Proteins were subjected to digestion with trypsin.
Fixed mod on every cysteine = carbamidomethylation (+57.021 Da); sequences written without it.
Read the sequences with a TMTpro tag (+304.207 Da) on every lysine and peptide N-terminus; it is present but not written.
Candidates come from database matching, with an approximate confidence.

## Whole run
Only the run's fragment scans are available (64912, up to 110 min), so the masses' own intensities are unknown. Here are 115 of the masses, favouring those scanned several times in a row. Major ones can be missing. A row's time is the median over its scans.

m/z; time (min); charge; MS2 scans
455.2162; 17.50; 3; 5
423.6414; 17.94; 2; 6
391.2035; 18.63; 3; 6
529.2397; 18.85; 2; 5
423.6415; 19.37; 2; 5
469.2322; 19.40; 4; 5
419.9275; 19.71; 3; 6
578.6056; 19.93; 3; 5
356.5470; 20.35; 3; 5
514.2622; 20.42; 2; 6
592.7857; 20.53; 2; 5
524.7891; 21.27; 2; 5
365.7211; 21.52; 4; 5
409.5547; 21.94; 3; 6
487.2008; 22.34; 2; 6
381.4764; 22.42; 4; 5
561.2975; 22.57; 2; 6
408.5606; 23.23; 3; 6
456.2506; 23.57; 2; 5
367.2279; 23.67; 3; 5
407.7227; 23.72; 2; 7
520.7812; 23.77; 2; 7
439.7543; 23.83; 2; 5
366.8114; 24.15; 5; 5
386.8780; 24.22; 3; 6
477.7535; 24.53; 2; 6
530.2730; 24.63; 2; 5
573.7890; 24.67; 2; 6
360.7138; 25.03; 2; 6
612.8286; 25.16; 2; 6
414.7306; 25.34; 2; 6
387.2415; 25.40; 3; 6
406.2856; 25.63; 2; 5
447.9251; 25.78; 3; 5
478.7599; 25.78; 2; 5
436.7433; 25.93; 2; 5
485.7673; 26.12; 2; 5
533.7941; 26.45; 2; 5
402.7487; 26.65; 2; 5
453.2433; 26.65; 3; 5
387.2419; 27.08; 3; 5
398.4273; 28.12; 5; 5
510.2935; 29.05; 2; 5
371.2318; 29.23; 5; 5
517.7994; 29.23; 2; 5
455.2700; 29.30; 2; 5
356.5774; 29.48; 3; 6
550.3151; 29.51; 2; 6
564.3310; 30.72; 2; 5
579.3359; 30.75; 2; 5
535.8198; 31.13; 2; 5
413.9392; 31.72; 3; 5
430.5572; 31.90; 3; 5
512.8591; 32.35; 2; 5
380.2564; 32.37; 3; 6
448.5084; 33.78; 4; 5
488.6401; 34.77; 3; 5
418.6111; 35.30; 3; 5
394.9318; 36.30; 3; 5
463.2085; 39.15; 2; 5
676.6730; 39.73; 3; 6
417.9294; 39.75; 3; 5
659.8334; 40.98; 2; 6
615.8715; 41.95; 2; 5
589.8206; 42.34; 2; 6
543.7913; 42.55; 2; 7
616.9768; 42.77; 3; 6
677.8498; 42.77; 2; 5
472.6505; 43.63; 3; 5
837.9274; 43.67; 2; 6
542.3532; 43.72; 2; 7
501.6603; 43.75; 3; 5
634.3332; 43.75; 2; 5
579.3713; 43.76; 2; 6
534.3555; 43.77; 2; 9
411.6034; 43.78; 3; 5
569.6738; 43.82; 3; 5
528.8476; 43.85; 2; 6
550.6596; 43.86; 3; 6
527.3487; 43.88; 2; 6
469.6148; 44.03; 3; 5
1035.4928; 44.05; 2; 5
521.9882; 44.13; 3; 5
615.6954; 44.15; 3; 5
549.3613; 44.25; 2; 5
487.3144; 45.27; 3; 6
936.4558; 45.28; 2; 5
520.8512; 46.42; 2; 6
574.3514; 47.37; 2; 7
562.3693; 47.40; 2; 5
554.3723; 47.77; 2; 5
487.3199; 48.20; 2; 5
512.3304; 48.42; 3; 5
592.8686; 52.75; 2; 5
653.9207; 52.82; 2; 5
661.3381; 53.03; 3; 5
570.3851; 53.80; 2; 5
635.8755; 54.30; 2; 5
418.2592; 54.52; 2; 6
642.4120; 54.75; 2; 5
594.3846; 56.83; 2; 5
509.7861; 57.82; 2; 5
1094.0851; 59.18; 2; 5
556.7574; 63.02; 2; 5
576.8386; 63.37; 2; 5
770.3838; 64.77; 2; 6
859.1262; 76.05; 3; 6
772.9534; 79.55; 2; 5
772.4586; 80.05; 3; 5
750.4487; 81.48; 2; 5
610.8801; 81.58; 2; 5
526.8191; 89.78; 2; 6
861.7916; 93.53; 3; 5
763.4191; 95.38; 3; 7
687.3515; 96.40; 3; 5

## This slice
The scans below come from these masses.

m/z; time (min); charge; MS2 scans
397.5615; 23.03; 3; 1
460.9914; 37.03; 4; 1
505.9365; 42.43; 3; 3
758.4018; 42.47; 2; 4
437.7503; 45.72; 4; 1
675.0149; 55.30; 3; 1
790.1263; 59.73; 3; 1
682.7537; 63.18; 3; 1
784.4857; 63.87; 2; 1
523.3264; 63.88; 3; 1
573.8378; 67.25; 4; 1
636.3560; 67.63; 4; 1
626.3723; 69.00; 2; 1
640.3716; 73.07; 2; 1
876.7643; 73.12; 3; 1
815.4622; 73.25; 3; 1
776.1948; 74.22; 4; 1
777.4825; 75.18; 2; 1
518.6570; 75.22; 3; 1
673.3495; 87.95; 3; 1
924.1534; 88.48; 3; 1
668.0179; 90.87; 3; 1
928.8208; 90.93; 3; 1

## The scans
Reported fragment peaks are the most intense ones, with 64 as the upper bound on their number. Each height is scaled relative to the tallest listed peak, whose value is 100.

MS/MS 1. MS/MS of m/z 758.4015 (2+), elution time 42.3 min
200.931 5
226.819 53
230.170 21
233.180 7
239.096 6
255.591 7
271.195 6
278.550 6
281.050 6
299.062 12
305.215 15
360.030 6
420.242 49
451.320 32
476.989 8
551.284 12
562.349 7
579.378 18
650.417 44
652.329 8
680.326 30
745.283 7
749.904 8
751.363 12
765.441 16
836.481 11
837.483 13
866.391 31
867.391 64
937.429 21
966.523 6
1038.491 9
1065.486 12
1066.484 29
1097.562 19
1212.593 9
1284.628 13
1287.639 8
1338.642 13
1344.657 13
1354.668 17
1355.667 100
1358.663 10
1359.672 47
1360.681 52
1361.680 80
Best match: DMEADAQK
Match probability: 99%
Peak annotations: 451.320 y1+ | 579.378 y2+ | 650.417 y3+ | 765.441 y4+ | 836.481 y5+ | 420.242 b1+ | 551.284 b2+ | 680.326 b3+ | 751.363 b4+ | 866.391 b5+ | 937.429 b6+ | 1065.486 b7+ | 562.349 y2-NH3+ | 652.329 a3+ | 305.215 cleaved tag

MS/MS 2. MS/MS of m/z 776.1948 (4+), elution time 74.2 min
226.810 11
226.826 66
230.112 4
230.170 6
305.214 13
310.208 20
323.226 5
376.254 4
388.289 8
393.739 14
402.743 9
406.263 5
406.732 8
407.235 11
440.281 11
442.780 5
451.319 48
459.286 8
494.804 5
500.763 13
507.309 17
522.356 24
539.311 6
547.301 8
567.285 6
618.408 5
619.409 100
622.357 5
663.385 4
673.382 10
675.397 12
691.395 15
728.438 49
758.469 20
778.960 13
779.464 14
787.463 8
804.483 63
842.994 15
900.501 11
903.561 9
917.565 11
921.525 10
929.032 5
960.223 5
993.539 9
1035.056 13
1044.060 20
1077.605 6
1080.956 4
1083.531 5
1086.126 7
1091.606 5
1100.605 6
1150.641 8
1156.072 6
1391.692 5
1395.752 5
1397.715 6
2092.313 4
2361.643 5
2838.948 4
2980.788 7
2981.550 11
Best match: unidentified

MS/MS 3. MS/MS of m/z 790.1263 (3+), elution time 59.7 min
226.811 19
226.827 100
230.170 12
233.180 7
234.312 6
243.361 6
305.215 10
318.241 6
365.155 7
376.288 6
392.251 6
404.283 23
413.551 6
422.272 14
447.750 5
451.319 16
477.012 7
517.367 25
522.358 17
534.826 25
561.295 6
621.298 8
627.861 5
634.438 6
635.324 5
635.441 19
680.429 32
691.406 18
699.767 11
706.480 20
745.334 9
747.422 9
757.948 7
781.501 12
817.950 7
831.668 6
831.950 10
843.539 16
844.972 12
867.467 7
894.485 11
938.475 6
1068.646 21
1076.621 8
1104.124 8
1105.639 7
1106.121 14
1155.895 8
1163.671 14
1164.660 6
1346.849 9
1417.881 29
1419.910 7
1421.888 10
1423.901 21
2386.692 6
Best match: VIYPGLESHPQHALAK
Match probability: 99%
Peak annotations: 451.319 y1+ | 522.358 y2+ | 635.441 y3+ | 706.480 y4+ | 843.539 y5+ | 422.272 y5++ | 1068.646 y7+ | 534.826 y7++ | 844.972 y13++ | 404.283 b1+ | 517.367 b2+ | 680.429 b3+ | 1076.621 b7+ | 1163.671 b8+ | 831.950 b12++ | 867.467 b13++ | 376.288 a1+ | 621.298 int PGLESH | 305.215 cleaved tag

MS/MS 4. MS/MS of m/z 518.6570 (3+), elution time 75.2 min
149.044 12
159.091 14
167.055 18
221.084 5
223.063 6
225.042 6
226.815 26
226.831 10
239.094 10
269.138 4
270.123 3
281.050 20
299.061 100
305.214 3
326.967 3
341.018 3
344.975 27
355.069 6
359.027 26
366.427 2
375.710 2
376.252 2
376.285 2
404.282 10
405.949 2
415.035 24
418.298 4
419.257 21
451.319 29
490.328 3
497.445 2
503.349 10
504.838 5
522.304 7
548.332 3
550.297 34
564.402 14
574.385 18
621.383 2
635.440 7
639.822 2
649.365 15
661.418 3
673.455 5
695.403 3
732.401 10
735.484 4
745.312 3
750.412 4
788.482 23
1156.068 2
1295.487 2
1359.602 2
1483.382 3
Best match: VVAVDMAIK
Match probability: 99%
Peak annotations: 451.319 y1+ | 564.402 y2+ | 635.440 y3+ | 404.282 b1+ | 503.349 b2+ | 574.385 b3+ | 673.455 b4+ | 788.482 b5+ | 376.285 a1+ | 305.214 cleaved tag

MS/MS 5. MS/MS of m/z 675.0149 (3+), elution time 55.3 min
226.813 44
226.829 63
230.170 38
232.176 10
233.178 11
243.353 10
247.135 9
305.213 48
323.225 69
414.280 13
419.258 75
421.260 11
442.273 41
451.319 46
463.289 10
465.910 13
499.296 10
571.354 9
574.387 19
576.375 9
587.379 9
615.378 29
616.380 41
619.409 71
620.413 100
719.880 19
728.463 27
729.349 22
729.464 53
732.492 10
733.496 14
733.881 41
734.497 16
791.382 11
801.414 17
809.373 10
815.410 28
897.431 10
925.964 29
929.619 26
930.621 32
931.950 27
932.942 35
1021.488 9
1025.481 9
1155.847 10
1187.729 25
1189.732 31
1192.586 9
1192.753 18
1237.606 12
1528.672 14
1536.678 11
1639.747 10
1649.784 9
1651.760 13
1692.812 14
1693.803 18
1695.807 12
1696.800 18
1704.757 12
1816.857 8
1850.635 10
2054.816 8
Best match: none found

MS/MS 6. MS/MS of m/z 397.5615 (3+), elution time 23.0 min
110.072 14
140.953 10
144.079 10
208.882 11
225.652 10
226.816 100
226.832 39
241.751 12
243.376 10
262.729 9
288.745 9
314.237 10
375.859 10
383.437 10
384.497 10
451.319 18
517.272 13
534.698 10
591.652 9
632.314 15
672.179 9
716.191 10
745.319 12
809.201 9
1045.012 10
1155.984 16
Best match: no peptide assigned

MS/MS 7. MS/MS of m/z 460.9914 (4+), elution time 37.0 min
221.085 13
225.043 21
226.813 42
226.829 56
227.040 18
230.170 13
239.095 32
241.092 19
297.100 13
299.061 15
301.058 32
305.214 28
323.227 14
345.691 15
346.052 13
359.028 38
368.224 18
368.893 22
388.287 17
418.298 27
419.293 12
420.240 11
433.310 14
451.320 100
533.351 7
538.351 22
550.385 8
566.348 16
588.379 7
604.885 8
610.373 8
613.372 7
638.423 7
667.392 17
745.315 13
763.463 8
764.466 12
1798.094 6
Best match: unassigned

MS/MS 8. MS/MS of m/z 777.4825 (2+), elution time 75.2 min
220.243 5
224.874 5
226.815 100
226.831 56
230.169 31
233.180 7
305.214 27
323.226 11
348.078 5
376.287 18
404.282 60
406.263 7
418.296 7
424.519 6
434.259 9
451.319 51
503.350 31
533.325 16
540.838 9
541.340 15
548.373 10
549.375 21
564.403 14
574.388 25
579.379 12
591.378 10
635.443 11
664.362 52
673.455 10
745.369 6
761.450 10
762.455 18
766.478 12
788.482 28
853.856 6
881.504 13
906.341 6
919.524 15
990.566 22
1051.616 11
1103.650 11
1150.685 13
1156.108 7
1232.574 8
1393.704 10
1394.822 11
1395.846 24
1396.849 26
Same neutral mass as scan 4, in a different charge state and at about the same time. The peaks in common include that scan's b1+, b2+, b3+, b4+, b5+, y1+, y2+ and y3+.
Best match: VVAVDMAIK
Match probability: 99%
Peak annotations: 451.319 y1+ | 564.403 y2+ | 635.443 y3+ | 766.478 y4+ | 881.504 y5+ | 1051.616 y7+ | 1150.685 y8+ | 404.282 b1+ | 503.350 b2+ | 574.388 b3+ | 673.455 b4+ | 788.482 b5+ | 919.524 b6+ | 990.566 b7+ | 1103.650 b8+ | 376.287 a1+ | 305.214 cleaved tag

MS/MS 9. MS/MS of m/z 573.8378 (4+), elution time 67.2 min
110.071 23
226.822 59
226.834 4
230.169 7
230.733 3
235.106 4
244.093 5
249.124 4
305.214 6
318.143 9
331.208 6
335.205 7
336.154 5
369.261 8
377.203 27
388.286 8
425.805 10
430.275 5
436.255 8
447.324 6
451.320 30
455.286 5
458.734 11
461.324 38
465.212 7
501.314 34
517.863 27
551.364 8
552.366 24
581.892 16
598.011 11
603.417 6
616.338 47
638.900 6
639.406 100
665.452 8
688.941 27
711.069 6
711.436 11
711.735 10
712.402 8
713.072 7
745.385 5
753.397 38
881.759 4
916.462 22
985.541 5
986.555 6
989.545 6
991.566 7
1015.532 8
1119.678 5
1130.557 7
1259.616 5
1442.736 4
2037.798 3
Best match: KLAIQDVYHDAVGVR
Match probability: 99%
Peak annotations: 331.208 y3+ | 430.275 y4+ | 501.314 y5+ | 616.338 y6+ | 753.397 y7+ | 377.203 y7++ | 916.462 y8+ | 458.734 y8++ | 1015.532 y9+ | 1130.557 y10+ | 1442.736 y13+ | 369.261 b1++ | 425.805 b2++ | 461.324 b3++ | 517.863 b4++ | 581.892 b5++ | 639.406 b6++ | 688.941 b7++ | 598.011 b10+++ | 244.093 int QD | 110.071 Imm-H | 305.214 cleaved tag

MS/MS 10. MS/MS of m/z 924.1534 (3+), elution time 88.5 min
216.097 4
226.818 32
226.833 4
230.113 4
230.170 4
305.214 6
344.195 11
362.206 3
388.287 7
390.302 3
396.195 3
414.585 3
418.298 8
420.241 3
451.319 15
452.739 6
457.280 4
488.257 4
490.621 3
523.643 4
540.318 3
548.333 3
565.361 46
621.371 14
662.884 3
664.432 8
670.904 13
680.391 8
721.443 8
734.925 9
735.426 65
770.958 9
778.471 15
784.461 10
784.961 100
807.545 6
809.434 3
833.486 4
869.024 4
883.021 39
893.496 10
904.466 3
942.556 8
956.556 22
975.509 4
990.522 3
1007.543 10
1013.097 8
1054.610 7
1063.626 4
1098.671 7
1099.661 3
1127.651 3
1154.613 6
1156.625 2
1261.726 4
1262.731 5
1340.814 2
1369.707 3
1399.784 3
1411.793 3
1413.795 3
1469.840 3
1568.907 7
Best match: N[Deamidated]GENALAFYSHYYQPLPLVLR
Match probability: 65%
Peak annotations: 807.545 y7+ | 1098.671 y9+ | 1261.726 y10+ | 990.522 y16++ | 420.241 b1+ | 904.466 b6+ | 975.509 b7+ | 305.214 cleaved tag | 1262.731 y10+ isotope

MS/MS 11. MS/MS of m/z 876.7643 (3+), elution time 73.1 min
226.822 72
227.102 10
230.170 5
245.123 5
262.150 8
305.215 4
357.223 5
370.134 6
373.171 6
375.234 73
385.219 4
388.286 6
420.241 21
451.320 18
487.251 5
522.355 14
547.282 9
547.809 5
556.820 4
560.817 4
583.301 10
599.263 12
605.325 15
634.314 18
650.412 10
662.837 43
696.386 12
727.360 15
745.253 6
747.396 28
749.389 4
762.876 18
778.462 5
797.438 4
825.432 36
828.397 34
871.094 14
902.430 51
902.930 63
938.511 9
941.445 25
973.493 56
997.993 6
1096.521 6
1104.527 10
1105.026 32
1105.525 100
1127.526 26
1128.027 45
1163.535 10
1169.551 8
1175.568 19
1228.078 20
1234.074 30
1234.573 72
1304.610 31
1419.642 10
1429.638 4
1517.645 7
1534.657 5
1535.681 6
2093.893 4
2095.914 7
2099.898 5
Best match: DYLELRDDEAMPEISGDISR
Match probability: 99%
Peak annotations: 262.150 y2+ | 375.234 y3+ | 547.282 y5+ | 634.314 y6+ | 747.396 y7+ | 973.493 y9+ | 487.251 y9++ | 1104.527 y10+ | 1175.568 y11+ | 1304.610 y12+ | 1419.642 y13+ | 1534.657 y14+ | 902.430 y16++ | 1105.026 y19++ | 420.241 b1+ | 583.301 b2+ | 696.386 b3+ | 825.432 b4+ | 938.511 b5+ | 547.809 b6++ | 605.325 b7++ | 662.837 b8++ | 727.360 b9++ | 762.876 b10++ | 828.397 b11++ | 941.445 b13++ | 997.993 b14++ | 1127.526 b17++ | 245.123 y2-NH3+ | 357.223 y3-H2O+ | 1517.645 y14-NH3+ | 1096.521 y19-NH3++ | 797.438 a4+ | 871.094 prec-NH3+++ | 227.102 int PE | 373.171 int ISGD | 385.219 int LRD | 599.263 int PEISGD | 305.215 cleaved tag | 902.930 y16++ isotope | 1128.027 b17++ isotope

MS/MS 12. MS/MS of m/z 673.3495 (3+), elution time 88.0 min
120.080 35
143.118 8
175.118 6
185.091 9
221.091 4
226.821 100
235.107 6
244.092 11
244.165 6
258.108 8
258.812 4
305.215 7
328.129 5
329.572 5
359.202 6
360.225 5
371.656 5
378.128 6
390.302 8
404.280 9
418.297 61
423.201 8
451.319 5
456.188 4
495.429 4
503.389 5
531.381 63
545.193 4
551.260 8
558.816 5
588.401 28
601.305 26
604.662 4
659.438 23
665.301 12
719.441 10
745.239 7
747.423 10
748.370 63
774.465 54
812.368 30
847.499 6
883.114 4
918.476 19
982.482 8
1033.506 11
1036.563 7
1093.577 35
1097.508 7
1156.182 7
Best match: LIQDFDGIFNQTM[Oxidation]R
Match probability: 99%
Peak annotations: 175.118 y1+ | 423.201 y3+ | 551.260 y4+ | 665.301 y5+ | 812.368 y6+ | 982.482 y8+ | 1097.508 y9+ | 418.297 b1+ | 531.381 b2+ | 659.438 b3+ | 774.465 b4+ | 1036.563 b6+ | 1093.577 b7+ | 359.202 y3-CH4SO+ | 601.305 y5-CH4SO+ | 748.370 y6-CH4SO+ | 918.476 y8-CH4SO+ | 1033.506 y9-CH4SO+ | 390.302 a1+ | 503.389 a2+ | 244.092 int QD | 378.128 int DFD | 120.080 Imm-F | 305.215 cleaved tag

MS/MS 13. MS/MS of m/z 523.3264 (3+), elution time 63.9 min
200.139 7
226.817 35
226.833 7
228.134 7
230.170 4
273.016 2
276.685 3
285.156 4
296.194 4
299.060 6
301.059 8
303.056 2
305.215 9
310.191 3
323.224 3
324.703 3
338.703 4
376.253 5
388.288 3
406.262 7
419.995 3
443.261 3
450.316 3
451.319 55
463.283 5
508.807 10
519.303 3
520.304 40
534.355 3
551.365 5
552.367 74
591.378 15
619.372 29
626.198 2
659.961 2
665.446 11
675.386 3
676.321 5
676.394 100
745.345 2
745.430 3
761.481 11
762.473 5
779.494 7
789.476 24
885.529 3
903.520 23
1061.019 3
Best match: TGGVGLNLTK
Match probability: 99%
Peak annotations: 451.319 y1+ | 552.367 y2+ | 276.685 y2++ | 665.446 y3+ | 779.494 y4+ | 406.262 b1+ | 463.283 b2+ | 520.304 b3+ | 619.372 b4+ | 676.394 b5+ | 789.476 b6+ | 903.520 b7+ | 534.355 y2-H2O+ | 761.481 y4-H2O+ | 762.473 y4-NH3+ | 591.378 a4+ | 200.139 int LN-CO | 228.134 int LN | 285.156 int GLN | 305.215 cleaved tag

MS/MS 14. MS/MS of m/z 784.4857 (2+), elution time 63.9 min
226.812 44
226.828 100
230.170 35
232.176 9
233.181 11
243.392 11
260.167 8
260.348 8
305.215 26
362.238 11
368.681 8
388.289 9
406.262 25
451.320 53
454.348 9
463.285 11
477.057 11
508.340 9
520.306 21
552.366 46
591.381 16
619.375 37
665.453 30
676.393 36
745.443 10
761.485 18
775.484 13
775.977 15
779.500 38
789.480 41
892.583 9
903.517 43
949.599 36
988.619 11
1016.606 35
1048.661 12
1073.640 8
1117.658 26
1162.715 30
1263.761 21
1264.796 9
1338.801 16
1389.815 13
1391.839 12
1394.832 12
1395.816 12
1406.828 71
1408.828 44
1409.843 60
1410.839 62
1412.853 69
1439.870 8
Same neutral mass as scan 13, in a different charge state and at about the same time. Shared peaks include that scan's b4+, b5+, b6+, b7+, y1+, y2+, y3+ and y4+.
Best match: TGGVGLNLTK
Match probability: 99%
Peak annotations: 451.320 y1+ | 552.366 y2+ | 665.453 y3+ | 779.500 y4+ | 892.583 y5+ | 949.599 y6+ | 1048.661 y7+ | 1162.715 y9+ | 406.262 b1+ | 463.285 b2+ | 520.306 b3+ | 619.375 b4+ | 676.393 b5+ | 789.480 b6+ | 903.517 b7+ | 1016.606 b8+ | 1117.658 b9+ | 761.485 y4-H2O+ | 591.381 a4+ | 988.619 a8+ | 775.484 prec-H2O++ | 775.977 prec-NH3++ | 305.215 cleaved tag

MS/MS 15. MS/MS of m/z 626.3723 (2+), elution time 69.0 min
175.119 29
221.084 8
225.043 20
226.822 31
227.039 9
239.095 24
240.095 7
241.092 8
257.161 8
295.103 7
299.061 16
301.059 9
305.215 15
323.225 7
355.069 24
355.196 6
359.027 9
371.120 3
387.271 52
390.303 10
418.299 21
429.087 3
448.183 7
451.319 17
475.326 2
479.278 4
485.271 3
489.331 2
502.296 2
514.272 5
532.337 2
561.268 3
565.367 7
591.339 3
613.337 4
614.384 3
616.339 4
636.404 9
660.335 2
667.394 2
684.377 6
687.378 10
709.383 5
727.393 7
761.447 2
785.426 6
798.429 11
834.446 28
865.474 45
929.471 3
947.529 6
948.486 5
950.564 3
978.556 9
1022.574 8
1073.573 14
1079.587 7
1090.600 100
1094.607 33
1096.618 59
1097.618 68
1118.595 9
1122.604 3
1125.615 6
Best match: IFAGGDIVR
Match probability: 99%
Peak annotations: 175.119 y1+ | 387.271 y3+ | 502.296 y4+ | 616.339 y6+ | 687.378 y7+ | 834.446 y8+ | 418.299 b1+ | 565.367 b2+ | 636.404 b3+ | 865.474 b6+ | 978.556 b7+ | 257.161 y2-NH3+ | 485.271 y4-NH3+ | 390.303 a1+ | 950.564 a7+ | 305.215 cleaved tag
Probable co-eluting peptide: SSFTAMYTAVTTHR [z=3] - 479.278 b2+ | 514.272 y4+ | 613.337 y5+ | 684.377 y6+ | 727.393 b4+ | 785.426 y7+ | 798.429 b5+ | 929.471 b6+ | 948.486 y8+

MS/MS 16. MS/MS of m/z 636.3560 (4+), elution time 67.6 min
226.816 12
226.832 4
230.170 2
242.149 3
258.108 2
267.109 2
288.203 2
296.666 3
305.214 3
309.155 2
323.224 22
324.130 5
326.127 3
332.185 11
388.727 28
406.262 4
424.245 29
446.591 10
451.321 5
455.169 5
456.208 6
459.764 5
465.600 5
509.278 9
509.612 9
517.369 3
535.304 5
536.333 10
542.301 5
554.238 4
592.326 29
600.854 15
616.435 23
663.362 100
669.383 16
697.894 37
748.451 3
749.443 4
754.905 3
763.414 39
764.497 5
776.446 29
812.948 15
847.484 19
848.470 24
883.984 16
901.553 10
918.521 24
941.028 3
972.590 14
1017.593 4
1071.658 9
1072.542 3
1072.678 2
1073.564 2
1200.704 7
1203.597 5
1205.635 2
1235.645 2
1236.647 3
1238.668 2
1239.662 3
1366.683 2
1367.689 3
Best match: no peptide assigned

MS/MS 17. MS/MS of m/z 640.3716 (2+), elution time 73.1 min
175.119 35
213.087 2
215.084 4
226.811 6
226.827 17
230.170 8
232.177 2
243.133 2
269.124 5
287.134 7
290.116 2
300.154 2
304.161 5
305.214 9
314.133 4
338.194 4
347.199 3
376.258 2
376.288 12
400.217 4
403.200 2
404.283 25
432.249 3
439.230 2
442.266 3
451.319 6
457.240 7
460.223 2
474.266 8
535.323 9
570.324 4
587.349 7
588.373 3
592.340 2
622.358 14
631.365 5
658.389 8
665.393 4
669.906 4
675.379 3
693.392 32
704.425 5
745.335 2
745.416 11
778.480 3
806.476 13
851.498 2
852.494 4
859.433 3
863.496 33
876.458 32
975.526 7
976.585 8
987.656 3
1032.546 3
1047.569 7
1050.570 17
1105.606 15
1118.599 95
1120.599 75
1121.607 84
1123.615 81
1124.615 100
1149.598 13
Best match: VMSALGLER
Match probability: 99%
Peak annotations: 175.119 y1+ | 304.161 y2+ | 474.266 y4+ | 587.349 y5+ | 658.389 y6+ | 745.416 y7+ | 876.458 y8+ | 404.283 b1+ | 535.323 b2+ | 622.358 b3+ | 693.392 b4+ | 806.476 b5+ | 863.496 b6+ | 976.585 b7+ | 287.134 y2-NH3+ | 400.217 y3-NH3+ | 457.240 y4-NH3+ | 570.324 y5-NH3+ | 859.433 y8-NH3+ | 675.379 b4-H2O+ | 376.288 a1+ | 665.393 a4+ | 778.480 a5+ | 631.365 prec-H2O++ | 290.116 int MSA | 300.154 int GLE | 403.200 int MSAL | 305.214 cleaved tag

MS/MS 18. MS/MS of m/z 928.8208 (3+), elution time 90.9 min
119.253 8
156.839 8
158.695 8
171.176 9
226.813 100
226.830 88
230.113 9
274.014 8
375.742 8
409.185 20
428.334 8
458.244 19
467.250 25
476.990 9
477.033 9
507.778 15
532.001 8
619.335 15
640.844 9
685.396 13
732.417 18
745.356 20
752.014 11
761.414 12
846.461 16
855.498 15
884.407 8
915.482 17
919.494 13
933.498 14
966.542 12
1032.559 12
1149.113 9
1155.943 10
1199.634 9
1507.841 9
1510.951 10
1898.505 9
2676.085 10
Best match: EQGINSVFTQLSEQGIQVLSM[Oxidation]R
Match probability: 90%
Peak annotations: 409.185 y3+ | 919.494 y8+ | 619.335 b3+ | 732.417 b4+ | 846.461 b5+ | 933.498 b6+ | 1032.559 b7+ | 685.396 y6-CH4SO+ | 855.498 y8-CH4SO+ | 1199.634 y11-CH4SO+ | 915.482 b6-H2O+

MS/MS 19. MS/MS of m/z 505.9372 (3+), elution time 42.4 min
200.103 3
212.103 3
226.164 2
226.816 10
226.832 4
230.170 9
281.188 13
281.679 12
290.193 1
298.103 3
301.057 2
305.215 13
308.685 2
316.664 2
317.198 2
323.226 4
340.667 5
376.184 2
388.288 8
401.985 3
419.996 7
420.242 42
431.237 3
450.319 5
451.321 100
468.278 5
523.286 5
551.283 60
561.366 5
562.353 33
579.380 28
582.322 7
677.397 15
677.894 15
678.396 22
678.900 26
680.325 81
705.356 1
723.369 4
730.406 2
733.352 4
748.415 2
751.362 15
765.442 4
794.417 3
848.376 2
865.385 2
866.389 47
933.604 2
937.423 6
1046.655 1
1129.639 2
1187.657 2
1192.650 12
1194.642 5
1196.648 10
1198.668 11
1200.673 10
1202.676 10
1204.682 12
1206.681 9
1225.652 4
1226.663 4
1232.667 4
The same neutral mass as scan 1, in a different charge state and at about the same time. Recurring here: scan 1's b2+, b3+, b4+, b5+, b6+, y1+, y2+ and y4+.
Best match: DMEADAQK
Match probability: 99%
Peak annotations: 451.321 y1+ | 226.164 y1++ | 579.380 y2+ | 290.193 y2++ | 765.442 y4+ | 420.242 b1+ | 551.283 b2+ | 680.325 b3+ | 751.362 b4+ | 866.389 b5+ | 937.423 b6+ | 561.366 y2-H2O+ | 562.353 y2-NH3+ | 281.679 y2-NH3++ | 317.198 y3-NH3++ | 748.415 y4-NH3+ | 733.352 b4-H2O+ | 848.376 b5-H2O+ | 523.286 a2+ | 723.369 a4+ | 200.103 int AQ | 305.215 cleaved tag

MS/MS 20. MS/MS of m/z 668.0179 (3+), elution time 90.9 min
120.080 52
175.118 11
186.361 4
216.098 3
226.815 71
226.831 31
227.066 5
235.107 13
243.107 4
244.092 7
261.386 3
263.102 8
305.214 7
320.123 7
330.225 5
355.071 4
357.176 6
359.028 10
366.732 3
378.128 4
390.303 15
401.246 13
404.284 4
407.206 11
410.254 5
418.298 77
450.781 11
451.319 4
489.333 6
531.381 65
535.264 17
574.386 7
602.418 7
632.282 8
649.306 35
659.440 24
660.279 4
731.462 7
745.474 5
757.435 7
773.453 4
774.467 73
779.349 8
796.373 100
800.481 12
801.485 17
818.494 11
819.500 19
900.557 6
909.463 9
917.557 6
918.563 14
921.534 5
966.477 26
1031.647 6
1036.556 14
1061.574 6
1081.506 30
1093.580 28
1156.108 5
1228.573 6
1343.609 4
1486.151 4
Relative to scan 12, this peptide measures about 15.99 Da lighter. The peaks in common include scan 12's b1+, b2+, b3+, b4+, b6+, b7+ and y1+. Moved by the same mass: scan 12's y3+ to 407.206, y4+ to 535.264, y5+ to 649.306, y6+ to 796.373, y8+ to 966.477.
Best match: LIQDFDGIFNQTMR
Match probability: 99%
Peak annotations: 175.118 y1+ | 407.206 y3+ | 535.264 y4+ | 649.306 y5+ | 796.373 y6+ | 909.463 y7+ | 966.477 y8+ | 1081.506 y9+ | 1228.573 y10+ | 1343.609 y11+ | 418.298 b1+ | 531.381 b2+ | 659.440 b3+ | 774.467 b4+ | 921.534 b5+ | 1036.556 b6+ | 1093.580 b7+ | 632.282 y5-NH3+ | 779.349 y6-NH3+ | 757.435 b4-NH3+ | 390.303 a1+ | 216.098 int QD-CO | 235.107 int DF-CO | 243.107 int NQ | 244.092 int QD | 263.102 int DF | 320.123 int FDG | 357.176 int IQD | 378.128 int DFD | 120.080 Imm-F | 305.214 cleaved tag

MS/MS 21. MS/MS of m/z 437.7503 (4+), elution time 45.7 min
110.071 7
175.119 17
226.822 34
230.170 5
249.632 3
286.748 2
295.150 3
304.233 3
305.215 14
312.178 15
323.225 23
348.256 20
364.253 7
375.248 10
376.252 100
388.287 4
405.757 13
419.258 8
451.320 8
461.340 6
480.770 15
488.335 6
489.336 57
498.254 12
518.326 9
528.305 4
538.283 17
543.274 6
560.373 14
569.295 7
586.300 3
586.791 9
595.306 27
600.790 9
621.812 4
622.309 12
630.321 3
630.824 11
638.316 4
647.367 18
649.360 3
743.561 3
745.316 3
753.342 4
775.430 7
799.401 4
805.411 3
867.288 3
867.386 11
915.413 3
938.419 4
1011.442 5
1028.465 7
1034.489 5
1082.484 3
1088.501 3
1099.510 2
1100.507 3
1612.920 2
Best match: not identified

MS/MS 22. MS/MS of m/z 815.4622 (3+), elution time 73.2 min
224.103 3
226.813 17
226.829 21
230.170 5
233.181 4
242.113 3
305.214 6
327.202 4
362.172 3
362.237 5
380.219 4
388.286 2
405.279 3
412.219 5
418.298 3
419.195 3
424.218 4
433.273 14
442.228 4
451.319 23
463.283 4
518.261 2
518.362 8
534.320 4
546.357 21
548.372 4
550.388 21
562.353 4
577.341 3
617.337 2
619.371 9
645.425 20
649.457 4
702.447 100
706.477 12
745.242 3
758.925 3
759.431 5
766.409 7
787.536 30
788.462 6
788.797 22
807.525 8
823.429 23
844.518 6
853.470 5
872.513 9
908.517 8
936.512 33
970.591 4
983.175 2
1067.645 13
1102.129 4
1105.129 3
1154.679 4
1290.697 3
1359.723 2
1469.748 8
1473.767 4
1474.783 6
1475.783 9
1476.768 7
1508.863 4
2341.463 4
Best match: GTVGM[Oxidation]GIPGSISPYTGVVK
Match probability: 99%
Peak annotations: 451.319 y1+ | 550.388 y2+ | 649.457 y3+ | 706.477 y4+ | 807.525 y5+ | 970.591 y6+ | 1067.645 y7+ | 534.320 y7++ | 1154.679 y8+ | 1508.863 y12+ | 362.237 b1+ | 463.283 b2+ | 562.353 b3+ | 619.371 b4+ | 766.409 b5+ | 823.429 b6+ | 936.512 b7+ | 1290.697 b11+ | 1474.783 b13+ | 759.431 b6-CH4SO+ | 872.513 b7-CH4SO+ | 1359.723 b12-H2O+ | 908.517 a7+ | 224.103 int PGS-H2O | 242.113 int PGS | 362.172 int PYT | 419.195 int PYTG | 442.228 int PGSIS | 518.261 int PYTGV | 305.214 cleaved tag | 1475.783 b13+ isotope

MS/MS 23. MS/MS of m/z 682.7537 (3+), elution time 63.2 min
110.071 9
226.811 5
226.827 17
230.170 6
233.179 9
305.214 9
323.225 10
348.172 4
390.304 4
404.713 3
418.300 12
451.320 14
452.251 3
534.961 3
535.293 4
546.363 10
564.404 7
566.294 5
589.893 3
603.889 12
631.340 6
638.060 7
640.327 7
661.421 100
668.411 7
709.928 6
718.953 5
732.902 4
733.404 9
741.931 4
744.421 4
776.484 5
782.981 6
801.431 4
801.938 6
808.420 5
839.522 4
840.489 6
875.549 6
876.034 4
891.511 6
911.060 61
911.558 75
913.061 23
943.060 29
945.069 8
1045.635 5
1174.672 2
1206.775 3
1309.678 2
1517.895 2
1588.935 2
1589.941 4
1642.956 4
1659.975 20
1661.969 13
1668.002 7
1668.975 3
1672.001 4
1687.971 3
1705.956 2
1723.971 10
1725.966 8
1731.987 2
Best match: LQLKDEM[Oxidation]LK
Match probability: 90%
Peak annotations: 451.320 y1+ | 564.404 y2+ | 840.489 y4+ | 418.300 b1+ | 546.363 b2+ | 1206.775 b5+ | 603.889 b5++ | 668.411 b6++ | 741.931 b7++ | 776.484 y4-CH4SO+ | 891.511 y5-CH4SO+ | 390.304 a1+ | 661.421 prec-CH4SO+++ | 305.214 cleaved tag

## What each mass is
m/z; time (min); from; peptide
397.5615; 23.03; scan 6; not assigned
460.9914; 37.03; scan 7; not assigned
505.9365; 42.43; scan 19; DMEADAQK
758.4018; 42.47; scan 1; DMEADAQK
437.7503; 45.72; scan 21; not assigned
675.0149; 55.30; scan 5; not assigned
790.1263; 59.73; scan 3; VIYPGLESHPQHALAK
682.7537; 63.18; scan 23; LQLKDEM[Oxidation]LK
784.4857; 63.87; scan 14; TGGVGLNLTK
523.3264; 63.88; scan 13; TGGVGLNLTK
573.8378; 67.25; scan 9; KLAIQDVYHDAVGVR
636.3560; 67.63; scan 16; not assigned
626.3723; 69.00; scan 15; IFAGGDIVR
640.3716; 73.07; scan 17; VMSALGLER
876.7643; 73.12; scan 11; DYLELRDDEAMPEISGDISR
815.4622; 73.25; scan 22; GTVGM[Oxidation]GIPGSISPYTGVVK
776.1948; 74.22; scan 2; not assigned
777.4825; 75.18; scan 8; VVAVDMAIK
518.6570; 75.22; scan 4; VVAVDMAIK
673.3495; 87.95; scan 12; LIQDFDGIFNQTM[Oxidation]R
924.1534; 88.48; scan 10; N[Deamidated]GENALAFYSHYYQPLPLVLR (uncertain)
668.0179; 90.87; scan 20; LIQDFDGIFNQTMR
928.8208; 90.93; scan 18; EQGINSVFTQLSEQGIQVLSM[Oxidation]R